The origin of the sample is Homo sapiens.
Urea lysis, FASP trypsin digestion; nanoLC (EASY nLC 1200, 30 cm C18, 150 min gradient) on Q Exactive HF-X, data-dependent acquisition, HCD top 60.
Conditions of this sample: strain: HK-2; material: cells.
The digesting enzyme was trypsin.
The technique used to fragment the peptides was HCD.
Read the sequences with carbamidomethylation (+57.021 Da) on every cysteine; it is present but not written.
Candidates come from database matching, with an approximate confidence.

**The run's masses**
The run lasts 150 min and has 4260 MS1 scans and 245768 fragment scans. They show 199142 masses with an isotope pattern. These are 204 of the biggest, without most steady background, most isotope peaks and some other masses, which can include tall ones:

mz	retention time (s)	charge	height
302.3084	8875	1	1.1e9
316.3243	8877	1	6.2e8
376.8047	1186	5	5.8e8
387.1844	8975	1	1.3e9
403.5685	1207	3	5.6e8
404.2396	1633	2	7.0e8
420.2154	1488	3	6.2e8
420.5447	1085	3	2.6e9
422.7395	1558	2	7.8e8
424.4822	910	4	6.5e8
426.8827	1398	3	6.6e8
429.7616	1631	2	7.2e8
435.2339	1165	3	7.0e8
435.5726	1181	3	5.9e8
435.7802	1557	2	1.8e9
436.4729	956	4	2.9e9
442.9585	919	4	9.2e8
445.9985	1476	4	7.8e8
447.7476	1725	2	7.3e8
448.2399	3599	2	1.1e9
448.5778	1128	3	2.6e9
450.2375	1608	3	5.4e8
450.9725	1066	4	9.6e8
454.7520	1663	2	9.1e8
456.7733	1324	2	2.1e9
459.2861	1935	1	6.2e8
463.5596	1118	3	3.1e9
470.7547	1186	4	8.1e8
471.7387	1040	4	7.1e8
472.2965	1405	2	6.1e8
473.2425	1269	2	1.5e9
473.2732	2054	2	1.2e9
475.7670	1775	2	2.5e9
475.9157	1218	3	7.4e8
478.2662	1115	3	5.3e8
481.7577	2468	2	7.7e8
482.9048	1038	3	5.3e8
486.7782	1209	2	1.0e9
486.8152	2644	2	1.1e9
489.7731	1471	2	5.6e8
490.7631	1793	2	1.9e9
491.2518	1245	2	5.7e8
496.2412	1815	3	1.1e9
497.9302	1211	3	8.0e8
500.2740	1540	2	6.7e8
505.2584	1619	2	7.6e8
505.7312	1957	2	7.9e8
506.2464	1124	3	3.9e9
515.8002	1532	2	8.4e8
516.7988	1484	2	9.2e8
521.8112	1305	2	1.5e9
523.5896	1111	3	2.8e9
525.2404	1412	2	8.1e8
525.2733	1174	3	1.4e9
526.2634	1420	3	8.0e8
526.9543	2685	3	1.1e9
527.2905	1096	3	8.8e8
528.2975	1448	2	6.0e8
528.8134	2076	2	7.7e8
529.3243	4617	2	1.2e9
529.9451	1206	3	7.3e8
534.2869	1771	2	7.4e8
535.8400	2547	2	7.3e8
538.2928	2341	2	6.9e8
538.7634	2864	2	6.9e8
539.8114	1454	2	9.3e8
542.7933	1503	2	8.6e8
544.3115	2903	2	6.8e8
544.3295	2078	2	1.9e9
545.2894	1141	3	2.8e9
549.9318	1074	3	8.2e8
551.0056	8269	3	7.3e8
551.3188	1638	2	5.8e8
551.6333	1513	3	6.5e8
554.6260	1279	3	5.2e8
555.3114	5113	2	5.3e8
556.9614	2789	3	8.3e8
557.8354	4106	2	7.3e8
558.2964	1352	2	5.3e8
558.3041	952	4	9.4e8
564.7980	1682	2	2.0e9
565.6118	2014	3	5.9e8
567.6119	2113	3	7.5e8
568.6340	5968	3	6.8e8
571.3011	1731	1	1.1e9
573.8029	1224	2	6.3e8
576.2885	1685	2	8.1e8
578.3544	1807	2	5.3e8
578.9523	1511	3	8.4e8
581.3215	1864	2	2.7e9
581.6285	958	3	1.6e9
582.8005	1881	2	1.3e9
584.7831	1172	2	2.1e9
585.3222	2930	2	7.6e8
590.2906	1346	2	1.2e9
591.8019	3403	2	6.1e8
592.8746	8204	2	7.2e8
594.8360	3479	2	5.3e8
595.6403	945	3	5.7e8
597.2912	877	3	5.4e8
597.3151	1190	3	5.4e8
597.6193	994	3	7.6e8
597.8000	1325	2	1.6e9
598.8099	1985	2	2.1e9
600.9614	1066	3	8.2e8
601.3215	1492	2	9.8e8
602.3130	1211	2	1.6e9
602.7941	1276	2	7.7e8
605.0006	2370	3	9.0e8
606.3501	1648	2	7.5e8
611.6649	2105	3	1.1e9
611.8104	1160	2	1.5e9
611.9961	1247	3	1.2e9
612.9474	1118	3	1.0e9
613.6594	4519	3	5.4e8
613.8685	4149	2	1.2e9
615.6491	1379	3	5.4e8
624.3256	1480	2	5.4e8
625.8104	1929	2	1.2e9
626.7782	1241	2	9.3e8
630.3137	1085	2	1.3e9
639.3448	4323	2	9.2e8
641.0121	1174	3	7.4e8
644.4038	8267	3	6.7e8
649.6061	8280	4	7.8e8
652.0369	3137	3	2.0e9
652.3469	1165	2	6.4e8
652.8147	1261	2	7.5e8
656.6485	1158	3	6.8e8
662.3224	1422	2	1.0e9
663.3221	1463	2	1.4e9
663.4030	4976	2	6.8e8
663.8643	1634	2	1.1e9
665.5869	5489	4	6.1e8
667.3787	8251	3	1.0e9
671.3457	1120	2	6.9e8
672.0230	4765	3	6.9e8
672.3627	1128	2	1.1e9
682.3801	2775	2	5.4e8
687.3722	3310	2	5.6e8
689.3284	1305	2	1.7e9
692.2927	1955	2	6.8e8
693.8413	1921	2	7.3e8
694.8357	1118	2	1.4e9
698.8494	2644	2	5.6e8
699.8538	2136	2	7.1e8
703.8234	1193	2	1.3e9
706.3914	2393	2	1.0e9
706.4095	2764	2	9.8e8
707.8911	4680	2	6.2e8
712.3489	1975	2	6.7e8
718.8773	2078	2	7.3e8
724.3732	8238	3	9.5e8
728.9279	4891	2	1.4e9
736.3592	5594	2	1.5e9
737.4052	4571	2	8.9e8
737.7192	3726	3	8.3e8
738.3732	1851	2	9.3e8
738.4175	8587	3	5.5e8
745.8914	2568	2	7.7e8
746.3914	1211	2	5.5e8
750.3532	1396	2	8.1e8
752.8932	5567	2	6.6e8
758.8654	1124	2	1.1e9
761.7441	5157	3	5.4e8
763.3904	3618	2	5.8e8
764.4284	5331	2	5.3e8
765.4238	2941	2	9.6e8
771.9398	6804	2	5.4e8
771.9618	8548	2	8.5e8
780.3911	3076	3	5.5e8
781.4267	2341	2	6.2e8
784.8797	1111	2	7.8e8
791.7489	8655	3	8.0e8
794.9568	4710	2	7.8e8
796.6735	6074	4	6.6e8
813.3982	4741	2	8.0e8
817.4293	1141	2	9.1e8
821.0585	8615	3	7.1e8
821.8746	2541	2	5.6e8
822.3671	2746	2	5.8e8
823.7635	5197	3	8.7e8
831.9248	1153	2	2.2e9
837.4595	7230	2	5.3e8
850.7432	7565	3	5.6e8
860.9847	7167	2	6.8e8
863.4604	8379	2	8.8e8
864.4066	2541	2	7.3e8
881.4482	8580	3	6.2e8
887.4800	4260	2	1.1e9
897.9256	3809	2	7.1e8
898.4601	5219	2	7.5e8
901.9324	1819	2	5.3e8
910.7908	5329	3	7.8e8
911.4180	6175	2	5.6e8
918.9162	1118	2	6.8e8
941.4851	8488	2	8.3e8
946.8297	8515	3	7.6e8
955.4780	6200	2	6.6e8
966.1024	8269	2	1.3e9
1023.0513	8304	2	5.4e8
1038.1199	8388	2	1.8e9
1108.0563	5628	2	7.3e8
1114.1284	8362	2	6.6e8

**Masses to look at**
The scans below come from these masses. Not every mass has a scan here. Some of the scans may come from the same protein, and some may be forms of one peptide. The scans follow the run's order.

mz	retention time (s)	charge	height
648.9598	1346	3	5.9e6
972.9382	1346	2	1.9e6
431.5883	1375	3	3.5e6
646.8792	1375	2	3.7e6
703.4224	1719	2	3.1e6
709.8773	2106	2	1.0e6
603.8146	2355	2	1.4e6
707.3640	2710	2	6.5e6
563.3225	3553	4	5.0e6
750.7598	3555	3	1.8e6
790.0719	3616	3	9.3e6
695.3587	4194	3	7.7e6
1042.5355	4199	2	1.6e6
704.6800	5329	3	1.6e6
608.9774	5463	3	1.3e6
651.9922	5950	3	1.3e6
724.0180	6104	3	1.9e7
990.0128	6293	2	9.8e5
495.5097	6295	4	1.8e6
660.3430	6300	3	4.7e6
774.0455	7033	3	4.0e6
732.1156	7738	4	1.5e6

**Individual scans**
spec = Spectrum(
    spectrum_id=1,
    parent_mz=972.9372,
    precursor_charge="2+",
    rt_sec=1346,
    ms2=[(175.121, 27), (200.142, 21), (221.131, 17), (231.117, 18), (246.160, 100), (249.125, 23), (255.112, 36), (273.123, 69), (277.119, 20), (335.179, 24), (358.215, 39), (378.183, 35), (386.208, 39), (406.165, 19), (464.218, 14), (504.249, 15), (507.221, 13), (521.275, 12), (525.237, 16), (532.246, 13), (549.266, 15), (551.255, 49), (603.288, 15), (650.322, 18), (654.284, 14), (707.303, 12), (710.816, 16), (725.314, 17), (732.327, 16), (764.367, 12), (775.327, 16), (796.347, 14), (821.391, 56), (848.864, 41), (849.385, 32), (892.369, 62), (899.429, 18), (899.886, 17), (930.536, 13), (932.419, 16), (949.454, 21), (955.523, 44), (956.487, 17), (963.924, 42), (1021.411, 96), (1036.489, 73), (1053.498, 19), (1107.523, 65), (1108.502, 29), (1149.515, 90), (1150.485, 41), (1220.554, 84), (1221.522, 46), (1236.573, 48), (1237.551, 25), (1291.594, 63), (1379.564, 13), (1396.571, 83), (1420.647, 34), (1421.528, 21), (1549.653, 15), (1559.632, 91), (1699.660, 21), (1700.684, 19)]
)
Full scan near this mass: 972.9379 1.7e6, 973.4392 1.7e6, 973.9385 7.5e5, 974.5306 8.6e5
Marked peaks: 335.179 = y3 +GMK; 464.218 = y4 +E; 551.255 = y5 +S; 650.322 = y6 +V; 764.367 = y7 +N; 821.391 = y8 +G; 949.454 = y9 +Q; 1036.489 = y10 +S; 1107.523 = y11 +A; 1236.573 = y12 +E; 1396.571 = y13 +C; 1559.632 = y14 +Y; 273.123 = b3 +GTN; 386.208 = b4 +I; 549.266 = b5 +Y; 932.419 = y9-NH3; 1379.564 = y13-NH3; 255.112 = b3-H2O; 532.246 = b5-NH3; 892.369 = b8-NH3; 358.215 = a4; 521.275 = a5; 963.924 = precursor-H2O²⁺
Ranking:
* GTNIYCEASQGNVSEGMK 99%
Likely interfering peptide: FTFEEAAKECENQDAR [z=2] - 175.121 = y1; 246.160 = y2; 249.125 = b2; 525.237 = b4; 603.288 = y5; 654.284 = b5; 1021.411 = y8; 1053.498 = b9; 1149.515 = y9

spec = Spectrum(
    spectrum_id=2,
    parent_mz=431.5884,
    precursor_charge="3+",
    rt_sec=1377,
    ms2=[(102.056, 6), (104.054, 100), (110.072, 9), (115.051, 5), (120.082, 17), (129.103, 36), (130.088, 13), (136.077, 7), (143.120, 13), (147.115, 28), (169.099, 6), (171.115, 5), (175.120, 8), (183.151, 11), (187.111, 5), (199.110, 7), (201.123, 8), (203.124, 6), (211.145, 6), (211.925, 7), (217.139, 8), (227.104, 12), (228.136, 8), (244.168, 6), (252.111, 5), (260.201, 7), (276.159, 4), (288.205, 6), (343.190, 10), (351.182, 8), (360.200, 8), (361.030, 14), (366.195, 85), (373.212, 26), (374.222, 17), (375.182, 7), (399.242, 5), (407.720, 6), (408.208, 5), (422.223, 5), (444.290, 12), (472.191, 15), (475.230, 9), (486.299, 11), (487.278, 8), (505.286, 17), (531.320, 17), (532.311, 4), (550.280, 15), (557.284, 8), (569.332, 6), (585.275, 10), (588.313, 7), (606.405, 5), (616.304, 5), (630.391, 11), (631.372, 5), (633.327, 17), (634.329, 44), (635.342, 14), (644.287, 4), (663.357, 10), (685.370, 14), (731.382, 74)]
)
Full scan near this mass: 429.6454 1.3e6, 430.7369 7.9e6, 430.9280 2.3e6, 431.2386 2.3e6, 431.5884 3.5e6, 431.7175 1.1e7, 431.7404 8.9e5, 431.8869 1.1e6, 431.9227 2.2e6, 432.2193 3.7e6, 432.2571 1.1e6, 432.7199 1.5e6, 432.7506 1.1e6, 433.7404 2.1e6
Marked peaks: 147.115 = y1 +K; 260.201 = y2 +L; 444.290 = y4 +PS; 531.320 = y5 +S; 630.391 = y6 +V; 252.111 = b2 +NH; 351.182 = b3 +V; 422.223 = b4 +A; 550.280 = b6 +AG; 129.103 = y1-H2O; 130.088 = y1-NH3; 373.212 = b8-NH3²⁺; 110.072 = immonium H
Ranking:
* NHVAAGLVSPSLK 99%

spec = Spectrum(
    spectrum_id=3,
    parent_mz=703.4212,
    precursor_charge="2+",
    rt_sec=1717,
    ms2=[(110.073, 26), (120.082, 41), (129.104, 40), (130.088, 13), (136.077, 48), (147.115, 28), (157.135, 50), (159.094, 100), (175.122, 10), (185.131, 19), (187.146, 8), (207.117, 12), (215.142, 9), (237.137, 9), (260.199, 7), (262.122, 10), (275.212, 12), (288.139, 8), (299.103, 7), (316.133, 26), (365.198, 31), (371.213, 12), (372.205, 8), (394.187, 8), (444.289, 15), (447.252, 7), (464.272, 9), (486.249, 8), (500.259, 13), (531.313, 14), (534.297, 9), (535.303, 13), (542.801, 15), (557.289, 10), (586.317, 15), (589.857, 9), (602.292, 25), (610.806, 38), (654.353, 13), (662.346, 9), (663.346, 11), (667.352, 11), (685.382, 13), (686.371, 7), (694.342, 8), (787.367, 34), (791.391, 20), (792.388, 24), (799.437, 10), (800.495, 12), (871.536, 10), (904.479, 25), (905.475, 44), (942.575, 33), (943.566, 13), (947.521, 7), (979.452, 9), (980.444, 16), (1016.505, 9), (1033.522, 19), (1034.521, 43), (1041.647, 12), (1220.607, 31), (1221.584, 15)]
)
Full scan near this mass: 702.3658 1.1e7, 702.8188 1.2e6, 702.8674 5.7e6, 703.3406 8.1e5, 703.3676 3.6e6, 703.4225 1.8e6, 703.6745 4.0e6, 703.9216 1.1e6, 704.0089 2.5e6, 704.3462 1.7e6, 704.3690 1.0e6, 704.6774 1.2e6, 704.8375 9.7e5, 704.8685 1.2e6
Compared with scan 2, this peptide measures about 113.08 Da heavier. Recurring here: scan 2's y1, y2, y4 and y5. Shifted by that mass: that scan's b2 to 365.198 (b3 here), b3 to 464.272 (b4 here), b4 to 535.303 (b5 here).
Marked peaks: 147.115 = y1 +K; 260.199 = y2 +L; 444.289 = y4 +PS; 531.313 = y5 +S; 800.495 = y8 +GLV; 871.536 = y9 +A; 942.575 = y10 +A; 1041.647 = y11 +V; 589.857 = y12²⁺ +H; 365.198 = b3 +LNH; 464.272 = b4 +V; 535.303 = b5 +A; 129.104 = y1-H2O; 130.088 = y1-NH3; 110.073 = immonium H
Ranking:
* LNHVAAGLVSPSLK 99%

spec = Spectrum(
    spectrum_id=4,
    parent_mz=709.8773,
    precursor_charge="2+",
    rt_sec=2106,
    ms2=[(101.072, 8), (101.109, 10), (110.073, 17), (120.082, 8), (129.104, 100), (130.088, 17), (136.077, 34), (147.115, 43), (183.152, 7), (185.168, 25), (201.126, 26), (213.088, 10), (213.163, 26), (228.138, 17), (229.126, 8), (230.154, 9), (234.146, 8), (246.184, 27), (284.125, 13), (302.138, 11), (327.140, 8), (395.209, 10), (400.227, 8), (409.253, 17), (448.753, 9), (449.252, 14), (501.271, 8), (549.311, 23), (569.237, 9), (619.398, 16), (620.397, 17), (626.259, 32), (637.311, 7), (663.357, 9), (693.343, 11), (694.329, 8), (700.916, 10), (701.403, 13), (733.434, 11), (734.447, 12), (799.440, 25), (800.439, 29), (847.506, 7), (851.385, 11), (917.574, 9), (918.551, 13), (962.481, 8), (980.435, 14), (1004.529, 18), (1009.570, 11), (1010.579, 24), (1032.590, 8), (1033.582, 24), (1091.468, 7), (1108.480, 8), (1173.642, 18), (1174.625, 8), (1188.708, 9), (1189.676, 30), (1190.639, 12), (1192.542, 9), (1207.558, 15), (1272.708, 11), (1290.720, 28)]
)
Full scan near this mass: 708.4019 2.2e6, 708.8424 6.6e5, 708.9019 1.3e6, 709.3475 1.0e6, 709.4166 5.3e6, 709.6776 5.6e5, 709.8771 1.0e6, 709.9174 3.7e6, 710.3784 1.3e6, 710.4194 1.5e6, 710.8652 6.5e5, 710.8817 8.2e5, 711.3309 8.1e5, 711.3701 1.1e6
Marked peaks: 147.115 = y1 +K; 234.146 = y2 +S; 549.311 = y5 +PAF; 663.357 = y6 +N; 1004.529 = y9 +NNL; 302.138 = b3 +ETA; 129.104 = y1-H2O; 130.088 = y1-NH3; 213.088 = b2-H2O; 284.125 = b3-H2O; 101.109 = immonium K; 120.082 = immonium F
Ranking:
* ETAINNLNPAFSK 99%

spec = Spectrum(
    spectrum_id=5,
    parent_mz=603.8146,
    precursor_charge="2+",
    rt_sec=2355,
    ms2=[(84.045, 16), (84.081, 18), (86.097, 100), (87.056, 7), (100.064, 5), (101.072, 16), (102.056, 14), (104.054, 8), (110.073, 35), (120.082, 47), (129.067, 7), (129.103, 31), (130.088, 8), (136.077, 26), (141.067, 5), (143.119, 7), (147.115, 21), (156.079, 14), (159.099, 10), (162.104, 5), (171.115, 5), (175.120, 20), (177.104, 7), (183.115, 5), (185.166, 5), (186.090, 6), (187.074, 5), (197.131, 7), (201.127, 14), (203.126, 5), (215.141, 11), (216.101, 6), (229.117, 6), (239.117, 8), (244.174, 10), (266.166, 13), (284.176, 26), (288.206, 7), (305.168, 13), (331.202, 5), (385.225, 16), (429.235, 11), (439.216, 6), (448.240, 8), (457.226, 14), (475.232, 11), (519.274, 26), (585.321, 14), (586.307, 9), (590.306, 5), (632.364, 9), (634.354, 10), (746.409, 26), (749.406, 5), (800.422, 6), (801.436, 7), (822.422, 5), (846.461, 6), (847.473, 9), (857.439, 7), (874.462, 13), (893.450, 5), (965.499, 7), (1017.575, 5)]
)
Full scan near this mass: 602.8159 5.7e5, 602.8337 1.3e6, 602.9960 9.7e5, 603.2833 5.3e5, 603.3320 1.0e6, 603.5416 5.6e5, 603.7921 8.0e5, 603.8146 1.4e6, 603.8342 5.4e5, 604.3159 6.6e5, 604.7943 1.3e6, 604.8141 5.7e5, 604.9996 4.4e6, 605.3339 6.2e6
Marked peaks: 175.120 = y1 +R; 288.206 = y2 +L; 448.240 = y3 +C; 519.274 = y4 +A; 632.364 = y5 +I; 746.409 = y6 +N; 874.462 = y7 +Q; 129.067 = b2 +AG; 186.090 = b3 +G; 857.439 = y7-NH3; 101.072 = a2; 84.045 = immonium Q-NH3; 86.097 = immonium L/I; 87.056 = immonium N; 120.082 = immonium F
Ranking:
* AGGFQNIACLR 99%

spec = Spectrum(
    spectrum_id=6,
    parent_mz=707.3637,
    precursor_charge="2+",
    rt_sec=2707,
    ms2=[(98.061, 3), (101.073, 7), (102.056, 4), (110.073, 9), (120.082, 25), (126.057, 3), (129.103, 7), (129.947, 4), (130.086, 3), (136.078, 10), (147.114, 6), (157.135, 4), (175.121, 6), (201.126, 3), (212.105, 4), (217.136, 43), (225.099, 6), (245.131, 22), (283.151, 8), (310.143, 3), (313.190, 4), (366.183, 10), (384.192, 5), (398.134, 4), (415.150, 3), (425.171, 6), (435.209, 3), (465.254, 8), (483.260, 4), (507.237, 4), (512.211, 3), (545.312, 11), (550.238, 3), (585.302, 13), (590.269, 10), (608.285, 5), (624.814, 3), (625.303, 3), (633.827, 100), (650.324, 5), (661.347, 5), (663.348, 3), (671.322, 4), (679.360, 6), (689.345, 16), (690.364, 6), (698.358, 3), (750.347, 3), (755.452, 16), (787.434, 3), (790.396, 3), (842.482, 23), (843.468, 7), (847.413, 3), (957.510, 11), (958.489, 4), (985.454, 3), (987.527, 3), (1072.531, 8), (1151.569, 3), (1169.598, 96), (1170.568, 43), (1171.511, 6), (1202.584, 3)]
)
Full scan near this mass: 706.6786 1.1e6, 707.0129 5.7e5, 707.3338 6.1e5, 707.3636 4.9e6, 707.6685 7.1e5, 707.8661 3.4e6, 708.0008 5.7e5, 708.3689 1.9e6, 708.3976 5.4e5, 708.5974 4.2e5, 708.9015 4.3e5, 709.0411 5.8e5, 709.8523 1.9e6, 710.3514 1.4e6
Marked peaks: 175.121 = y1 +R; 545.312 = y5; 755.452 = y7 +PL; 842.482 = y8 +S; 957.510 = y9 +D; 1072.531 = y10 +D; 1169.598 = y11 +P; 585.302 = y11²⁺; 633.827 = y12²⁺ +P; 245.131 = b2 +FP; 1151.569 = y11-H2O; 624.814 = y12-H2O²⁺; 625.303 = y12-NH3²⁺; 217.136 = a2; 698.358 = precursor-H2O²⁺; 310.143 = PPD internal; 415.150 = PDDS internal; 425.171 = PPDD internal; 120.082 = immonium F
Ranking:
* FPPDDSPLPVSSR 99%

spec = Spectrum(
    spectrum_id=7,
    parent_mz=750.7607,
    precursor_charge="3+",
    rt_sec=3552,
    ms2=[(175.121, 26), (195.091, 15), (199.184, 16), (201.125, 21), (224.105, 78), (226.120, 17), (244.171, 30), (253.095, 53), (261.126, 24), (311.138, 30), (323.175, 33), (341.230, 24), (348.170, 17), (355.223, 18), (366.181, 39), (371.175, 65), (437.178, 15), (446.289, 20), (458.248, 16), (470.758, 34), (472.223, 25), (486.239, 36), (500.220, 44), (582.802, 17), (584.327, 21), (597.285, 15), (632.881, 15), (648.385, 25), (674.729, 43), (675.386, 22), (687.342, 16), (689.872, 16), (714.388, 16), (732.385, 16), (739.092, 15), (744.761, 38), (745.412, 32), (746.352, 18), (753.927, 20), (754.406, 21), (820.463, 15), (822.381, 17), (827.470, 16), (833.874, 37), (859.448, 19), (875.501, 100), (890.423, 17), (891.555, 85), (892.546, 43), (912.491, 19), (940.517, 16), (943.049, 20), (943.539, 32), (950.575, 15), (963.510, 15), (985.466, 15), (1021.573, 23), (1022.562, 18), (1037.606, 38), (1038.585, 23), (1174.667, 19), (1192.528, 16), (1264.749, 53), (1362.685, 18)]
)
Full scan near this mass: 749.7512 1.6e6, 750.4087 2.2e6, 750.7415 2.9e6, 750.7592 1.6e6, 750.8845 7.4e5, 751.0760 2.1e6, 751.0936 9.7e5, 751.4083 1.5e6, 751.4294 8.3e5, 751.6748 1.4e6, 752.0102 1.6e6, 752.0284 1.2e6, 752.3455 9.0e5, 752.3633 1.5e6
Marked peaks: 355.223 = y6²⁺; 950.575 = y8 +IQ; 1037.606 = y9 +S; 1174.667 = y10 +H; 943.049 = y16²⁺; 366.181 = b3 +EVH; 820.463 = y7-NH3; 348.170 = b3-H2O; 201.125 = a2; 744.761 = precursor-H2O³⁺
Ranking:
* EVHDQLLQLHSIQLQLHAK 90%

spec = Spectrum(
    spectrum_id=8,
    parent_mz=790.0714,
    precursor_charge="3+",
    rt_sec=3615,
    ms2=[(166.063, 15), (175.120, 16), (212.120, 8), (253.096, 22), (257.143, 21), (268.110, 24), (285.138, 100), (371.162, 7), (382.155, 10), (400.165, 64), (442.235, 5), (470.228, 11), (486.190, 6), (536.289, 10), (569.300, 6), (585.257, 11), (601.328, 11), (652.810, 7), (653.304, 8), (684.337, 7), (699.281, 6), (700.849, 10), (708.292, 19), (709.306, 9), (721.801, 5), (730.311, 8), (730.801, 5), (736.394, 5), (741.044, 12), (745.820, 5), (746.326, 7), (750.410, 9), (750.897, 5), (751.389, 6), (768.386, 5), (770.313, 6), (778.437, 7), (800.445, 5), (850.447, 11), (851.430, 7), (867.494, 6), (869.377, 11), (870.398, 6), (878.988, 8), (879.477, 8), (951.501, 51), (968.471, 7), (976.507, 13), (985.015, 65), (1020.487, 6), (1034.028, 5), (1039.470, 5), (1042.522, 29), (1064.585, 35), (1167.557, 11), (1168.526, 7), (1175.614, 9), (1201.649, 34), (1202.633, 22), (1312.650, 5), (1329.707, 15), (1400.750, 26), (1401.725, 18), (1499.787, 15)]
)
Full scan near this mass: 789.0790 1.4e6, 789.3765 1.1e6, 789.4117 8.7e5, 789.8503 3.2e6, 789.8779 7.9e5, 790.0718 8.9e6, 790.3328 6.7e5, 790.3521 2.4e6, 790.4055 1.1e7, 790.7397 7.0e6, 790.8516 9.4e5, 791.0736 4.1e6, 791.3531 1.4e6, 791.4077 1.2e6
Marked peaks: 175.120 = y1 +R; 536.289 = y4 +FVD; 736.394 = y6 +TV; 850.447 = y7 +N; 951.501 = y8 +T; 1064.585 = y9 +L; 1201.649 = y10 +H; 601.328 = y10²⁺; 1329.707 = y11 +Q; 1400.750 = y12 +A; 1499.787 = y13 +V; 750.410 = y13²⁺; 878.988 = y16²⁺ +SAV; 985.015 = y18²⁺ +PD; 1042.522 = y19²⁺ +D; 741.044 = y20³⁺ +H; 285.138 = b2 +FH; 400.165 = b3 +D; 699.281 = b6 +PDS; 770.313 = b7 +A; 869.377 = b8 +V; 968.471 = b9 +V; 1167.557 = b11 +AQ; 652.810 = b12²⁺ +H; 976.507 = y18-NH3²⁺; 1034.028 = y19-NH3²⁺; 382.155 = b3-H2O; 700.849 = b13-NH3²⁺; 257.143 = a2; 253.096 = HD internal; 371.162 = PDSA internal; 470.228 = PDSAV internal; 569.300 = PDSAVV internal
Ranking:
* FHDPDSAVVAQHLTNTVFVDR 99%

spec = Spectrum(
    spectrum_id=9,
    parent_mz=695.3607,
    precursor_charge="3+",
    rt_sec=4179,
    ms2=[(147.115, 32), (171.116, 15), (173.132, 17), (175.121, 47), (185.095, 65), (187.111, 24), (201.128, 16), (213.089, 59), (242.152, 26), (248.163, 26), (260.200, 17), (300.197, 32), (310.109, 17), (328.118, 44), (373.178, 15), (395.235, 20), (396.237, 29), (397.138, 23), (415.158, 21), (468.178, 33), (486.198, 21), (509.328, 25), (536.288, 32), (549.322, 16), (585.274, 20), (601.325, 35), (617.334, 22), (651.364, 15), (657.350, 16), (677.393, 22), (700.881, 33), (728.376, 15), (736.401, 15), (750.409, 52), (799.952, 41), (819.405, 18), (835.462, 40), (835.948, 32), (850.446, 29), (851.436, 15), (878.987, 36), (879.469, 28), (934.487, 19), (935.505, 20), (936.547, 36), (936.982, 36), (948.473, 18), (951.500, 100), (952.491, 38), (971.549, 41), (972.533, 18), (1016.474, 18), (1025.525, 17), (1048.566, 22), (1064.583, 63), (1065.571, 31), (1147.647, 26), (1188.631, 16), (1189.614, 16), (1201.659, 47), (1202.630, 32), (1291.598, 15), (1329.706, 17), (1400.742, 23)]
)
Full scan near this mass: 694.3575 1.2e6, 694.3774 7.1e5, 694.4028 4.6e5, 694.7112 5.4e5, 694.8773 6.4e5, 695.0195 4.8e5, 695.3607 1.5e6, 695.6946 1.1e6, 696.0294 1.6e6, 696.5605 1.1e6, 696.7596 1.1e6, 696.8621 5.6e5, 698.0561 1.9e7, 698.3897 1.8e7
Compared with scan 8, this peptide measures about 284.13 Da lighter. Recurring here: that scan's y7, y8, y9, y10²⁺, y11, y12, y13²⁺ and y16²⁺.
Marked peaks: 175.121 = y1 +R; 536.288 = y4 +FVD; 736.401 = y6 +TV; 850.446 = y7 +N; 951.500 = y8 +T; 1064.583 = y9 +L; 601.325 = y10²⁺ +H; 1329.706 = y11 +Q; 1400.742 = y12 +A; 700.881 = y12²⁺; 750.409 = y13²⁺ +V; 799.952 = y14²⁺ +V; 835.462 = y15²⁺ +A; 878.987 = y16²⁺ +S; 213.089 = b2 +DP; 328.118 = b3 +D; 310.109 = b3-H2O; 397.138 = b4-H2O; 468.178 = b5-H2O; 185.095 = a2; 171.116 = AV internal; 373.178 = DSAV internal
Ranking:
* DPDSAVVAQHLTNTVFVDR 99%

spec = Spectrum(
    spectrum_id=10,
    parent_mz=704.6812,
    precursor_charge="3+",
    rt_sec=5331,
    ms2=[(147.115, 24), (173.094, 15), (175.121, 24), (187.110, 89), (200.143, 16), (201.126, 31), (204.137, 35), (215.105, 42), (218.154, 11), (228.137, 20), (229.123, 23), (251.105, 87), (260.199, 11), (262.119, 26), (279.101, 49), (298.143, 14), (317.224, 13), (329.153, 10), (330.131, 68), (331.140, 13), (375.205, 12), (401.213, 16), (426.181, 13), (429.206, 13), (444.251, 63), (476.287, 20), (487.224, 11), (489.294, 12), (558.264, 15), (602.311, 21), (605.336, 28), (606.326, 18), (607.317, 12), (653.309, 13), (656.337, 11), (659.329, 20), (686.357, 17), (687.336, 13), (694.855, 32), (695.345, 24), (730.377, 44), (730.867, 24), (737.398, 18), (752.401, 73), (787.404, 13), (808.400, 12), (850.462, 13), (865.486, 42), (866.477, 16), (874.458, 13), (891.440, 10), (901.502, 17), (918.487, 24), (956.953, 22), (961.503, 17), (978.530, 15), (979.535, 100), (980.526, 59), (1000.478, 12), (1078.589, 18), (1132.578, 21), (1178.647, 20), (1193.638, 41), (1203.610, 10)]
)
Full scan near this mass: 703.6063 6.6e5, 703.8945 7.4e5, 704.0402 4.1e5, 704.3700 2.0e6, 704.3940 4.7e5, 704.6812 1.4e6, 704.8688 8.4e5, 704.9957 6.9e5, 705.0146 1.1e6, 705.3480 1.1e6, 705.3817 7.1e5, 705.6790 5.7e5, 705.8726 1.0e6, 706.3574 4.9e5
Marked peaks: 147.115 = y1 +K; 204.137 = y2 +G; 317.224 = y3 +L; 737.398 = y7; 874.458 = y8 +H; 961.503 = y9 +S; 1132.578 = y11 +GN; 1203.610 = y12 +A; 602.311 = y12²⁺; 659.329 = y13²⁺ +N; 694.855 = y14²⁺ +A; 730.377 = y15²⁺ +A; 279.101 = b2 +DY; 653.309 = b5 +FNL; 187.110 = y2-NH3; 251.105 = a2; 375.205 = FNL internal
Ranking:
* DYFNLAANAGNSHAMAFLGK 99%

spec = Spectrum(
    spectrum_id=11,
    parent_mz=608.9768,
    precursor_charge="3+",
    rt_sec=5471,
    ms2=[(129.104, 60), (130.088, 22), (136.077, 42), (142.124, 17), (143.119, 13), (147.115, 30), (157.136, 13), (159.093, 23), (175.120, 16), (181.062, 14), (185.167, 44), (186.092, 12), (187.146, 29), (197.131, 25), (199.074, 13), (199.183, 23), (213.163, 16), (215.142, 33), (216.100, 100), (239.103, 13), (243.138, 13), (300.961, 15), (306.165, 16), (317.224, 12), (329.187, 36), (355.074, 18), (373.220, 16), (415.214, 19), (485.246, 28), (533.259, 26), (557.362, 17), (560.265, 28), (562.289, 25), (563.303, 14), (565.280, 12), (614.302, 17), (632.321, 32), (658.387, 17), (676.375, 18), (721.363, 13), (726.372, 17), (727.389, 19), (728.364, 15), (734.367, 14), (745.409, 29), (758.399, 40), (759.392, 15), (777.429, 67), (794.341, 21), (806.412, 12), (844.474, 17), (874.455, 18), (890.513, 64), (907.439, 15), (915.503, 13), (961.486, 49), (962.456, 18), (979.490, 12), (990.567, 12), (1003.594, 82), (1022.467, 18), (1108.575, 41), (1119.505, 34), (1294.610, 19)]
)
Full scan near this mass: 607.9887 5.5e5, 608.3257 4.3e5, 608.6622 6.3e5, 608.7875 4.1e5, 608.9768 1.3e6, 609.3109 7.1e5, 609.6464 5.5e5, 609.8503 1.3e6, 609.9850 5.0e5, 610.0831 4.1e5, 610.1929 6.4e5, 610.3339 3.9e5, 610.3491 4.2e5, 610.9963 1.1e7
Marked peaks: 147.115 = y1 +K; 485.246 = y4 +SHN; 614.302 = y5 +E; 727.389 = y6 +L; 874.455 = y7 +F; 961.486 = y8 +S; 215.142 = b2 +IT; 129.104 = y1-H2O; 130.088 = y1-NH3; 197.131 = b2-H2O; 187.146 = a2; 159.093 = immonium W
Ranking:
* ITTGSAWFSFLESHNK 90%

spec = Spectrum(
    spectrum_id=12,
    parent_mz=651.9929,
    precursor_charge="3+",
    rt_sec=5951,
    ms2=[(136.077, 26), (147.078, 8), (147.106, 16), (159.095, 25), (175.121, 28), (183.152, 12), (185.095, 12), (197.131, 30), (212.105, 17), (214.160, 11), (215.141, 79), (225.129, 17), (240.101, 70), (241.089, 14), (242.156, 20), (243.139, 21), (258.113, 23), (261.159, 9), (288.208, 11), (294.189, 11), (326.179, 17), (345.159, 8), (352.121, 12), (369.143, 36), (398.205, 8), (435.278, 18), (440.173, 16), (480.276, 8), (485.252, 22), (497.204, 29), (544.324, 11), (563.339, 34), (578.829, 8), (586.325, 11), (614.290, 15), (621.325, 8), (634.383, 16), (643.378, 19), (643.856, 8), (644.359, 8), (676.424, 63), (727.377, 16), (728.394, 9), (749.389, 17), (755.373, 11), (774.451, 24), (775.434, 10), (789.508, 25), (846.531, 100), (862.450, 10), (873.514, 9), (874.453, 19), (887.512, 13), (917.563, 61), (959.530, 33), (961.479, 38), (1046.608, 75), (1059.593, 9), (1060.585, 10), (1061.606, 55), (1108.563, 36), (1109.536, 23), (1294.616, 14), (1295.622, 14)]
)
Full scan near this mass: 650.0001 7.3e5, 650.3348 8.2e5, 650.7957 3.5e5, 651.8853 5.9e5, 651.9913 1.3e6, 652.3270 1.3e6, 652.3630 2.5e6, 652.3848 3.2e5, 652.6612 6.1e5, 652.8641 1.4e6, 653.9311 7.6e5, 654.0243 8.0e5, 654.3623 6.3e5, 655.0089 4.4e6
Relative to scan 11, this peptide measures about 129.05 Da heavier. The peaks in common include scan 11's y4, y5, y6, y7 and y8.
Marked peaks: 261.159 = y2 +NK; 485.252 = y4 +SH; 614.290 = y5 +E; 727.377 = y6 +L; 874.453 = y7 +F; 961.479 = y8 +S; 1108.563 = y9 +F; 1294.616 = y10 +W; 755.373 = y13²⁺ +GSA; 243.139 = b2 +EI; 225.129 = b2-H2O; 326.179 = b3-H2O; 215.141 = a2; 159.095 = immonium W; 1295.622 = y10+i
Ranking:
* EITTGSAWFSFLESHNK 99%

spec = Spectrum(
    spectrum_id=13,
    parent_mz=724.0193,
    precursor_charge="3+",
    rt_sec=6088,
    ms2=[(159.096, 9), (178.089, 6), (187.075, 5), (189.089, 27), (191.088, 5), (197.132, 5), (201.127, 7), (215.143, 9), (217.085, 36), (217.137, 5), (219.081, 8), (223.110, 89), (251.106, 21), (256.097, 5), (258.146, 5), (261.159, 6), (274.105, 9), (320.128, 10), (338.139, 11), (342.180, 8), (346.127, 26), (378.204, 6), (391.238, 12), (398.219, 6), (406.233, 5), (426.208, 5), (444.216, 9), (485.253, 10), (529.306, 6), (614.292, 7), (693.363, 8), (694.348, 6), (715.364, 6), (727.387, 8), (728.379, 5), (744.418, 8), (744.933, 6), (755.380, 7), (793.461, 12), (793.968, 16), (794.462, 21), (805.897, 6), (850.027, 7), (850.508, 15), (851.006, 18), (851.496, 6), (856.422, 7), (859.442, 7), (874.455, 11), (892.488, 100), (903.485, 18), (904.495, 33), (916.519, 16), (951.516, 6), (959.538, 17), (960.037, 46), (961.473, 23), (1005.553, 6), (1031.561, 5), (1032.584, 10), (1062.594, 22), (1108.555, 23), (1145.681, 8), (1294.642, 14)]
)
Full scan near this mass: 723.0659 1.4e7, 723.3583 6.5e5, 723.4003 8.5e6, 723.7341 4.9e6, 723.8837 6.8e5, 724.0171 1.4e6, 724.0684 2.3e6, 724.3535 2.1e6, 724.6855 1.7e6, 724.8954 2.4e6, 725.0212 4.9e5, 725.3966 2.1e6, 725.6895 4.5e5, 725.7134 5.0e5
Against scan 12, this peptide measures about 216.08 Da heavier. Recurring here: scan 12's y4, y5, y6, y7, y8, y9, y10 and y13²⁺.
Marked peaks: 261.159 = y2 +NK; 398.219 = y3 +H; 485.253 = y4 +S; 614.292 = y5 +E; 727.387 = y6 +L; 874.455 = y7 +F; 961.473 = y8 +S; 1108.555 = y9 +F; 1294.642 = y10 +W; 755.380 = y13²⁺ +GSA; 805.897 = y14²⁺ +T; 856.422 = y15²⁺ +T; 217.085 = b2 +SE; 346.127 = b3 +E; 189.089 = a2; 159.096 = immonium W
Ranking:
* SEEITTGSAWFSFLESHNK 99%

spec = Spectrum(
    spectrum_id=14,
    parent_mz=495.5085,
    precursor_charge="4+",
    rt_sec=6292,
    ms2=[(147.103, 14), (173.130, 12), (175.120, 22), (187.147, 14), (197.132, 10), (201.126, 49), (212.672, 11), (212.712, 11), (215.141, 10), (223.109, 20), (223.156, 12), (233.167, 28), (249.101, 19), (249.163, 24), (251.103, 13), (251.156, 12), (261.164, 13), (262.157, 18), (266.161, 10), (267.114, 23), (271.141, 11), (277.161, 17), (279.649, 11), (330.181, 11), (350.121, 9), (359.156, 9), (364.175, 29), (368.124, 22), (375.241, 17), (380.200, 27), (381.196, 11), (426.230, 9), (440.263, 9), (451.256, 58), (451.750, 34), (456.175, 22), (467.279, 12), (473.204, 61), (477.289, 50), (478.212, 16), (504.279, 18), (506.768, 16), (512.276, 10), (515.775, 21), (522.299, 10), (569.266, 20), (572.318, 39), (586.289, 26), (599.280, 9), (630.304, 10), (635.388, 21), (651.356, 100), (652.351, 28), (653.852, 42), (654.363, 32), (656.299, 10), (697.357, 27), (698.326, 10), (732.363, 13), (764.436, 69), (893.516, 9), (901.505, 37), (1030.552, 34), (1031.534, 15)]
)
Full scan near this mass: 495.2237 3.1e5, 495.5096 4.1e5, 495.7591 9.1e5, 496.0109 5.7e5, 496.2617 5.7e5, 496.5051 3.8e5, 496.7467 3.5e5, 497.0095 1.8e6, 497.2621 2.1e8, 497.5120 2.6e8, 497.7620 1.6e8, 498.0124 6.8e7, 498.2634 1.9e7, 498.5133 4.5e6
Marked peaks: 175.120 = y1 +R; 262.157 = y2 +S; 375.241 = y3 +I; 504.279 = y4 +E; 651.356 = y5 +F; 764.436 = y6 +I; 901.505 = y7 +H; 451.256 = y7²⁺; 1030.552 = y8 +E; 515.775 = y8²⁺; 572.318 = y9²⁺ +I; 653.852 = y10²⁺ +Y; 697.357 = y11²⁺ +S; 359.156 = b3 +DKD; 473.204 = b4 +N; 586.289 = b5 +L; 506.768 = y8-H2O²⁺; 456.175 = b4-NH3; 569.266 = b5-NH3; 656.299 = b6-NH3; 599.280 = b10-H2O²⁺; 173.130 = LS-CO internal; 201.126 = LS internal; 223.109 = SY-CO internal; 233.167 = IF-CO internal; 249.101 = EH-H2O internal; 251.103 = SY internal; 261.164 = IF internal; 267.114 = EH internal; 380.200 = IEH internal
Ranking:
* DKDNLSYIEHIFEISR 99%

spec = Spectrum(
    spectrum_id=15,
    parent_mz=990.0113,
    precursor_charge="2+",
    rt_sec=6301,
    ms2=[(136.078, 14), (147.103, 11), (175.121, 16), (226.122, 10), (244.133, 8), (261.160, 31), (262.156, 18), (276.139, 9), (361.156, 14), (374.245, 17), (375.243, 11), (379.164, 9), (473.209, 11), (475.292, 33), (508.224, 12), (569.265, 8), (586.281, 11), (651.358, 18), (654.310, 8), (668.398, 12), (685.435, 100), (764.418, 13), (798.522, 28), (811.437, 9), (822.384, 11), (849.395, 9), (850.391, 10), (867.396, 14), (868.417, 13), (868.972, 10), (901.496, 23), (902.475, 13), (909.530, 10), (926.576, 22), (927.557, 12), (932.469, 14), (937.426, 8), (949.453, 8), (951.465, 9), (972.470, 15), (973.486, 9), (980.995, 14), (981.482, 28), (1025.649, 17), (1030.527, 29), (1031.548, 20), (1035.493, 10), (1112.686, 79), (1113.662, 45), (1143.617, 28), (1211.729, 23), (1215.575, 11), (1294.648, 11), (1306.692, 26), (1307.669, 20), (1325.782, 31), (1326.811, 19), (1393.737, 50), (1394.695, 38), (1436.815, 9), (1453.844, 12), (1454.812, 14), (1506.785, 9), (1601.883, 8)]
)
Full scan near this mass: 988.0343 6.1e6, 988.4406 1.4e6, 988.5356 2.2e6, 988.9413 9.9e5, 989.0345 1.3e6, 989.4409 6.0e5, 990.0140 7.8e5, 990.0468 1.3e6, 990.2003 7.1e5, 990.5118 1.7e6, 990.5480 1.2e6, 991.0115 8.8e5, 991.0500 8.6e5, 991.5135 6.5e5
Same neutral mass as scan 14, at another charge and at about the same time. The peaks in common include that scan's b4, b5, y1, y2, y3, y5 and y7.
Marked peaks: 175.121 = y1 +R; 262.156 = y2 +S; 375.243 = y3 +I; 651.358 = y5 +FE; 764.418 = y6 +I; 901.496 = y7 +H; 1030.527 = y8 +E; 1143.617 = y9 +I; 1306.692 = y10 +Y; 1393.737 = y11 +S; 1506.785 = y12 +L; 932.469 = y15²⁺ +KDN; 244.133 = b2 +DK; 473.209 = b4 +DN; 586.281 = b5 +L; 949.453 = b8 +SYI; 1215.575 = b10 +EH; 226.122 = b2-H2O; 569.265 = b5-NH3; 980.995 = precursor-H2O²⁺; 981.482 = precursor-NH3²⁺; 136.078 = immonium Y
Ranking:
* DKDNLSYIEHIFEISR 99%

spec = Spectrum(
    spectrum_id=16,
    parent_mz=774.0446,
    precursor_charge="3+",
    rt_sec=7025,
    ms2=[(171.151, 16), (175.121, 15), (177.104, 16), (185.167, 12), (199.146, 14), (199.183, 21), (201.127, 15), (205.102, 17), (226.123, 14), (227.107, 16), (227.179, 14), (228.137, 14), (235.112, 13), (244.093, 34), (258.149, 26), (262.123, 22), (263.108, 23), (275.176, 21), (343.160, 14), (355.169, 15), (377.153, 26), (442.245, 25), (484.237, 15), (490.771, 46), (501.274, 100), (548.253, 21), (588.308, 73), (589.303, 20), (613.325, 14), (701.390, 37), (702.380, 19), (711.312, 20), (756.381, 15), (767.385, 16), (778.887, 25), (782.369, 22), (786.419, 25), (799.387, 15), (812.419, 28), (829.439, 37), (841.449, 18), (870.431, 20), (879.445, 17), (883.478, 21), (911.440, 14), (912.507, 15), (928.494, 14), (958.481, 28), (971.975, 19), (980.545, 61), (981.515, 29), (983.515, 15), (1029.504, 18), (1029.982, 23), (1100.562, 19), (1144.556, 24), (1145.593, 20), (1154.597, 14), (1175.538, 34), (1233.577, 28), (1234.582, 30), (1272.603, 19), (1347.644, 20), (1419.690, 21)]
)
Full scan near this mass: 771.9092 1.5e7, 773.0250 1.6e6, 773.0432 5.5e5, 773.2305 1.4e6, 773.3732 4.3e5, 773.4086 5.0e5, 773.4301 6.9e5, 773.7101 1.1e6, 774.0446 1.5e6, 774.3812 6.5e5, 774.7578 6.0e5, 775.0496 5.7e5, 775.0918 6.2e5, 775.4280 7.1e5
Marked peaks: 275.176 = y2 +QK; 501.274 = y4 +PE; 588.308 = y5 +S; 701.390 = y6 +L; 829.439 = y7 +Q; 958.481 = y8 +E; 1144.556 = y9 +W; 1272.603 = y10 +Q; 1419.690 = y11 +F; 778.887 = y12²⁺ +H; 971.975 = y15²⁺ +WSL; 1029.504 = y16²⁺ +D; 262.123 = b3 +GGF; 377.153 = b4 +D; 1175.538 = b10; 258.149 = y2-NH3; 484.237 = y4-NH3; 812.419 = y7-NH3; 870.431 = y14-NH3²⁺
Ranking:
* GGFDWSLHFQWEQLSPEQK selected as M+1 99%

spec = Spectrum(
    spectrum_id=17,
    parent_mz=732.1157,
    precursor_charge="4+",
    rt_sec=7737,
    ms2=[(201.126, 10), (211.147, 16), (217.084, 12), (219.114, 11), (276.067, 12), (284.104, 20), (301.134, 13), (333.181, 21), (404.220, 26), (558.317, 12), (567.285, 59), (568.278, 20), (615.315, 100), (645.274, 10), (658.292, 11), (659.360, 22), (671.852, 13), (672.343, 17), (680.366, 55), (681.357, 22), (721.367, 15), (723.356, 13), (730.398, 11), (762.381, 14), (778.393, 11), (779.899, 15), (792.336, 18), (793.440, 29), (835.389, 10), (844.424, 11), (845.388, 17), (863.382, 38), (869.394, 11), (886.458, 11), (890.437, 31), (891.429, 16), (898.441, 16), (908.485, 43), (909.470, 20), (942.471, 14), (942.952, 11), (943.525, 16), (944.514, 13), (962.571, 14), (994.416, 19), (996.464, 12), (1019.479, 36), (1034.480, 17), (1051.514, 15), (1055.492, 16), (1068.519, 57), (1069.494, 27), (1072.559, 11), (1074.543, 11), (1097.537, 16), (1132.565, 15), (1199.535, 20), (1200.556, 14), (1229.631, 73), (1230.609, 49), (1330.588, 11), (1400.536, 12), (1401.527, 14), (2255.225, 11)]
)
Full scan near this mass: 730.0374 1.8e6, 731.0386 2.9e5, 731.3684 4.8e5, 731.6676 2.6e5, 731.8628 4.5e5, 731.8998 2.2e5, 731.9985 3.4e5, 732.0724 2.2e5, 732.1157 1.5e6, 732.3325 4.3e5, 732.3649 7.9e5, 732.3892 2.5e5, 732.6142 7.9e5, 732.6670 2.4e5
Marked peaks: 558.317 = y4; 659.360 = y5 +T; 730.398 = y6 +A; 890.437 = y7 +C; 1019.479 = y8 +E; 1132.565 = y9 +L; 1229.631 = y10 +P; 615.315 = y10²⁺; 671.852 = y11²⁺ +L; 779.899 = y13²⁺ +SE; 844.424 = y14²⁺ +E; 301.134 = b2 +WN; 778.393 = b6; 1051.514 = b8 +WS; 835.389 = b20³⁺; 284.104 = b2-NH3; 1034.480 = b8-NH3
Ranking:
* WNQVLHWSWESELPLECATHFVR selected as M+1 99%

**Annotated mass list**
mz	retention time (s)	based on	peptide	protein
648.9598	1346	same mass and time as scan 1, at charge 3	GTNIYCEASQGNVSEGMK	OSMR
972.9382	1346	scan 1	GTNIYCEASQGNVSEGMK	OSMR
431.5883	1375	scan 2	NHVAAGLVSPSLK	SRSF11
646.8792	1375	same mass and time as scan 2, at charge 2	NHVAAGLVSPSLK	SRSF11
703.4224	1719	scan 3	LNHVAAGLVSPSLK	SRSF11
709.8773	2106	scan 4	ETAINNLNPAFSK	CPNE2
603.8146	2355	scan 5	AGGFQNIACLR	METTL1
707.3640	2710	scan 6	FPPDDSPLPVSSR	SRSF11
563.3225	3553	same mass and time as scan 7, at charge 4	EVHDQLLQLHSIQLQLHAK	GOPC
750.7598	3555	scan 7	EVHDQLLQLHSIQLQLHAK	GOPC
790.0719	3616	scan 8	FHDPDSAVVAQHLTNTVFVDR	SRSF11
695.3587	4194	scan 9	DPDSAVVAQHLTNTVFVDR	SRSF11
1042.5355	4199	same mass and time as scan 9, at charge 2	DPDSAVVAQHLTNTVFVDR	SRSF11
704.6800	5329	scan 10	DYFNLAANAGNSHAMAFLGK	SEL1L
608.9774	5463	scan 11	ITTGSAWFSFLESHNK	PEA15
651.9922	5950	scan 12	EITTGSAWFSFLESHNK	PEA15
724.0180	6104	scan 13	SEEITTGSAWFSFLESHNK	PEA15
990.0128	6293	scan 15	DKDNLSYIEHIFEISR	PEA15
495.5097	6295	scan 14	DKDNLSYIEHIFEISR	PEA15
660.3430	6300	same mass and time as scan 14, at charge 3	DKDNLSYIEHIFEISR	PEA15
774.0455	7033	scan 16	GGFDWSLHFQWEQLSPEQK selected as M+1	GALNT14
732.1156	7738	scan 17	WNQVLHWSWESELPLECATHFVR selected as M+1	OSMR

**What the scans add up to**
- Scans 1 and 17: 2 peptides of Oncostatin-M-specific receptor subunit beta (OSMR, Q99650). These scans cover residues 91-113 and 210-227 of its 979 residues.
- Scans 2, 3, 6, 8 and 9: 5 peptides of Serine/arginine-rich splicing factor 11 (SRSF11, Q05519). These scans cover residues 65-77, 83-103 and 198-211 of its 484 residues.
- Scans 11, 12, 13, 14 and 15: 4 peptides of Astrocytic phosphoprotein PEA-15 (PEA15, Q15121). These scans cover residues 36-54 and 56-71 of its 130 residues.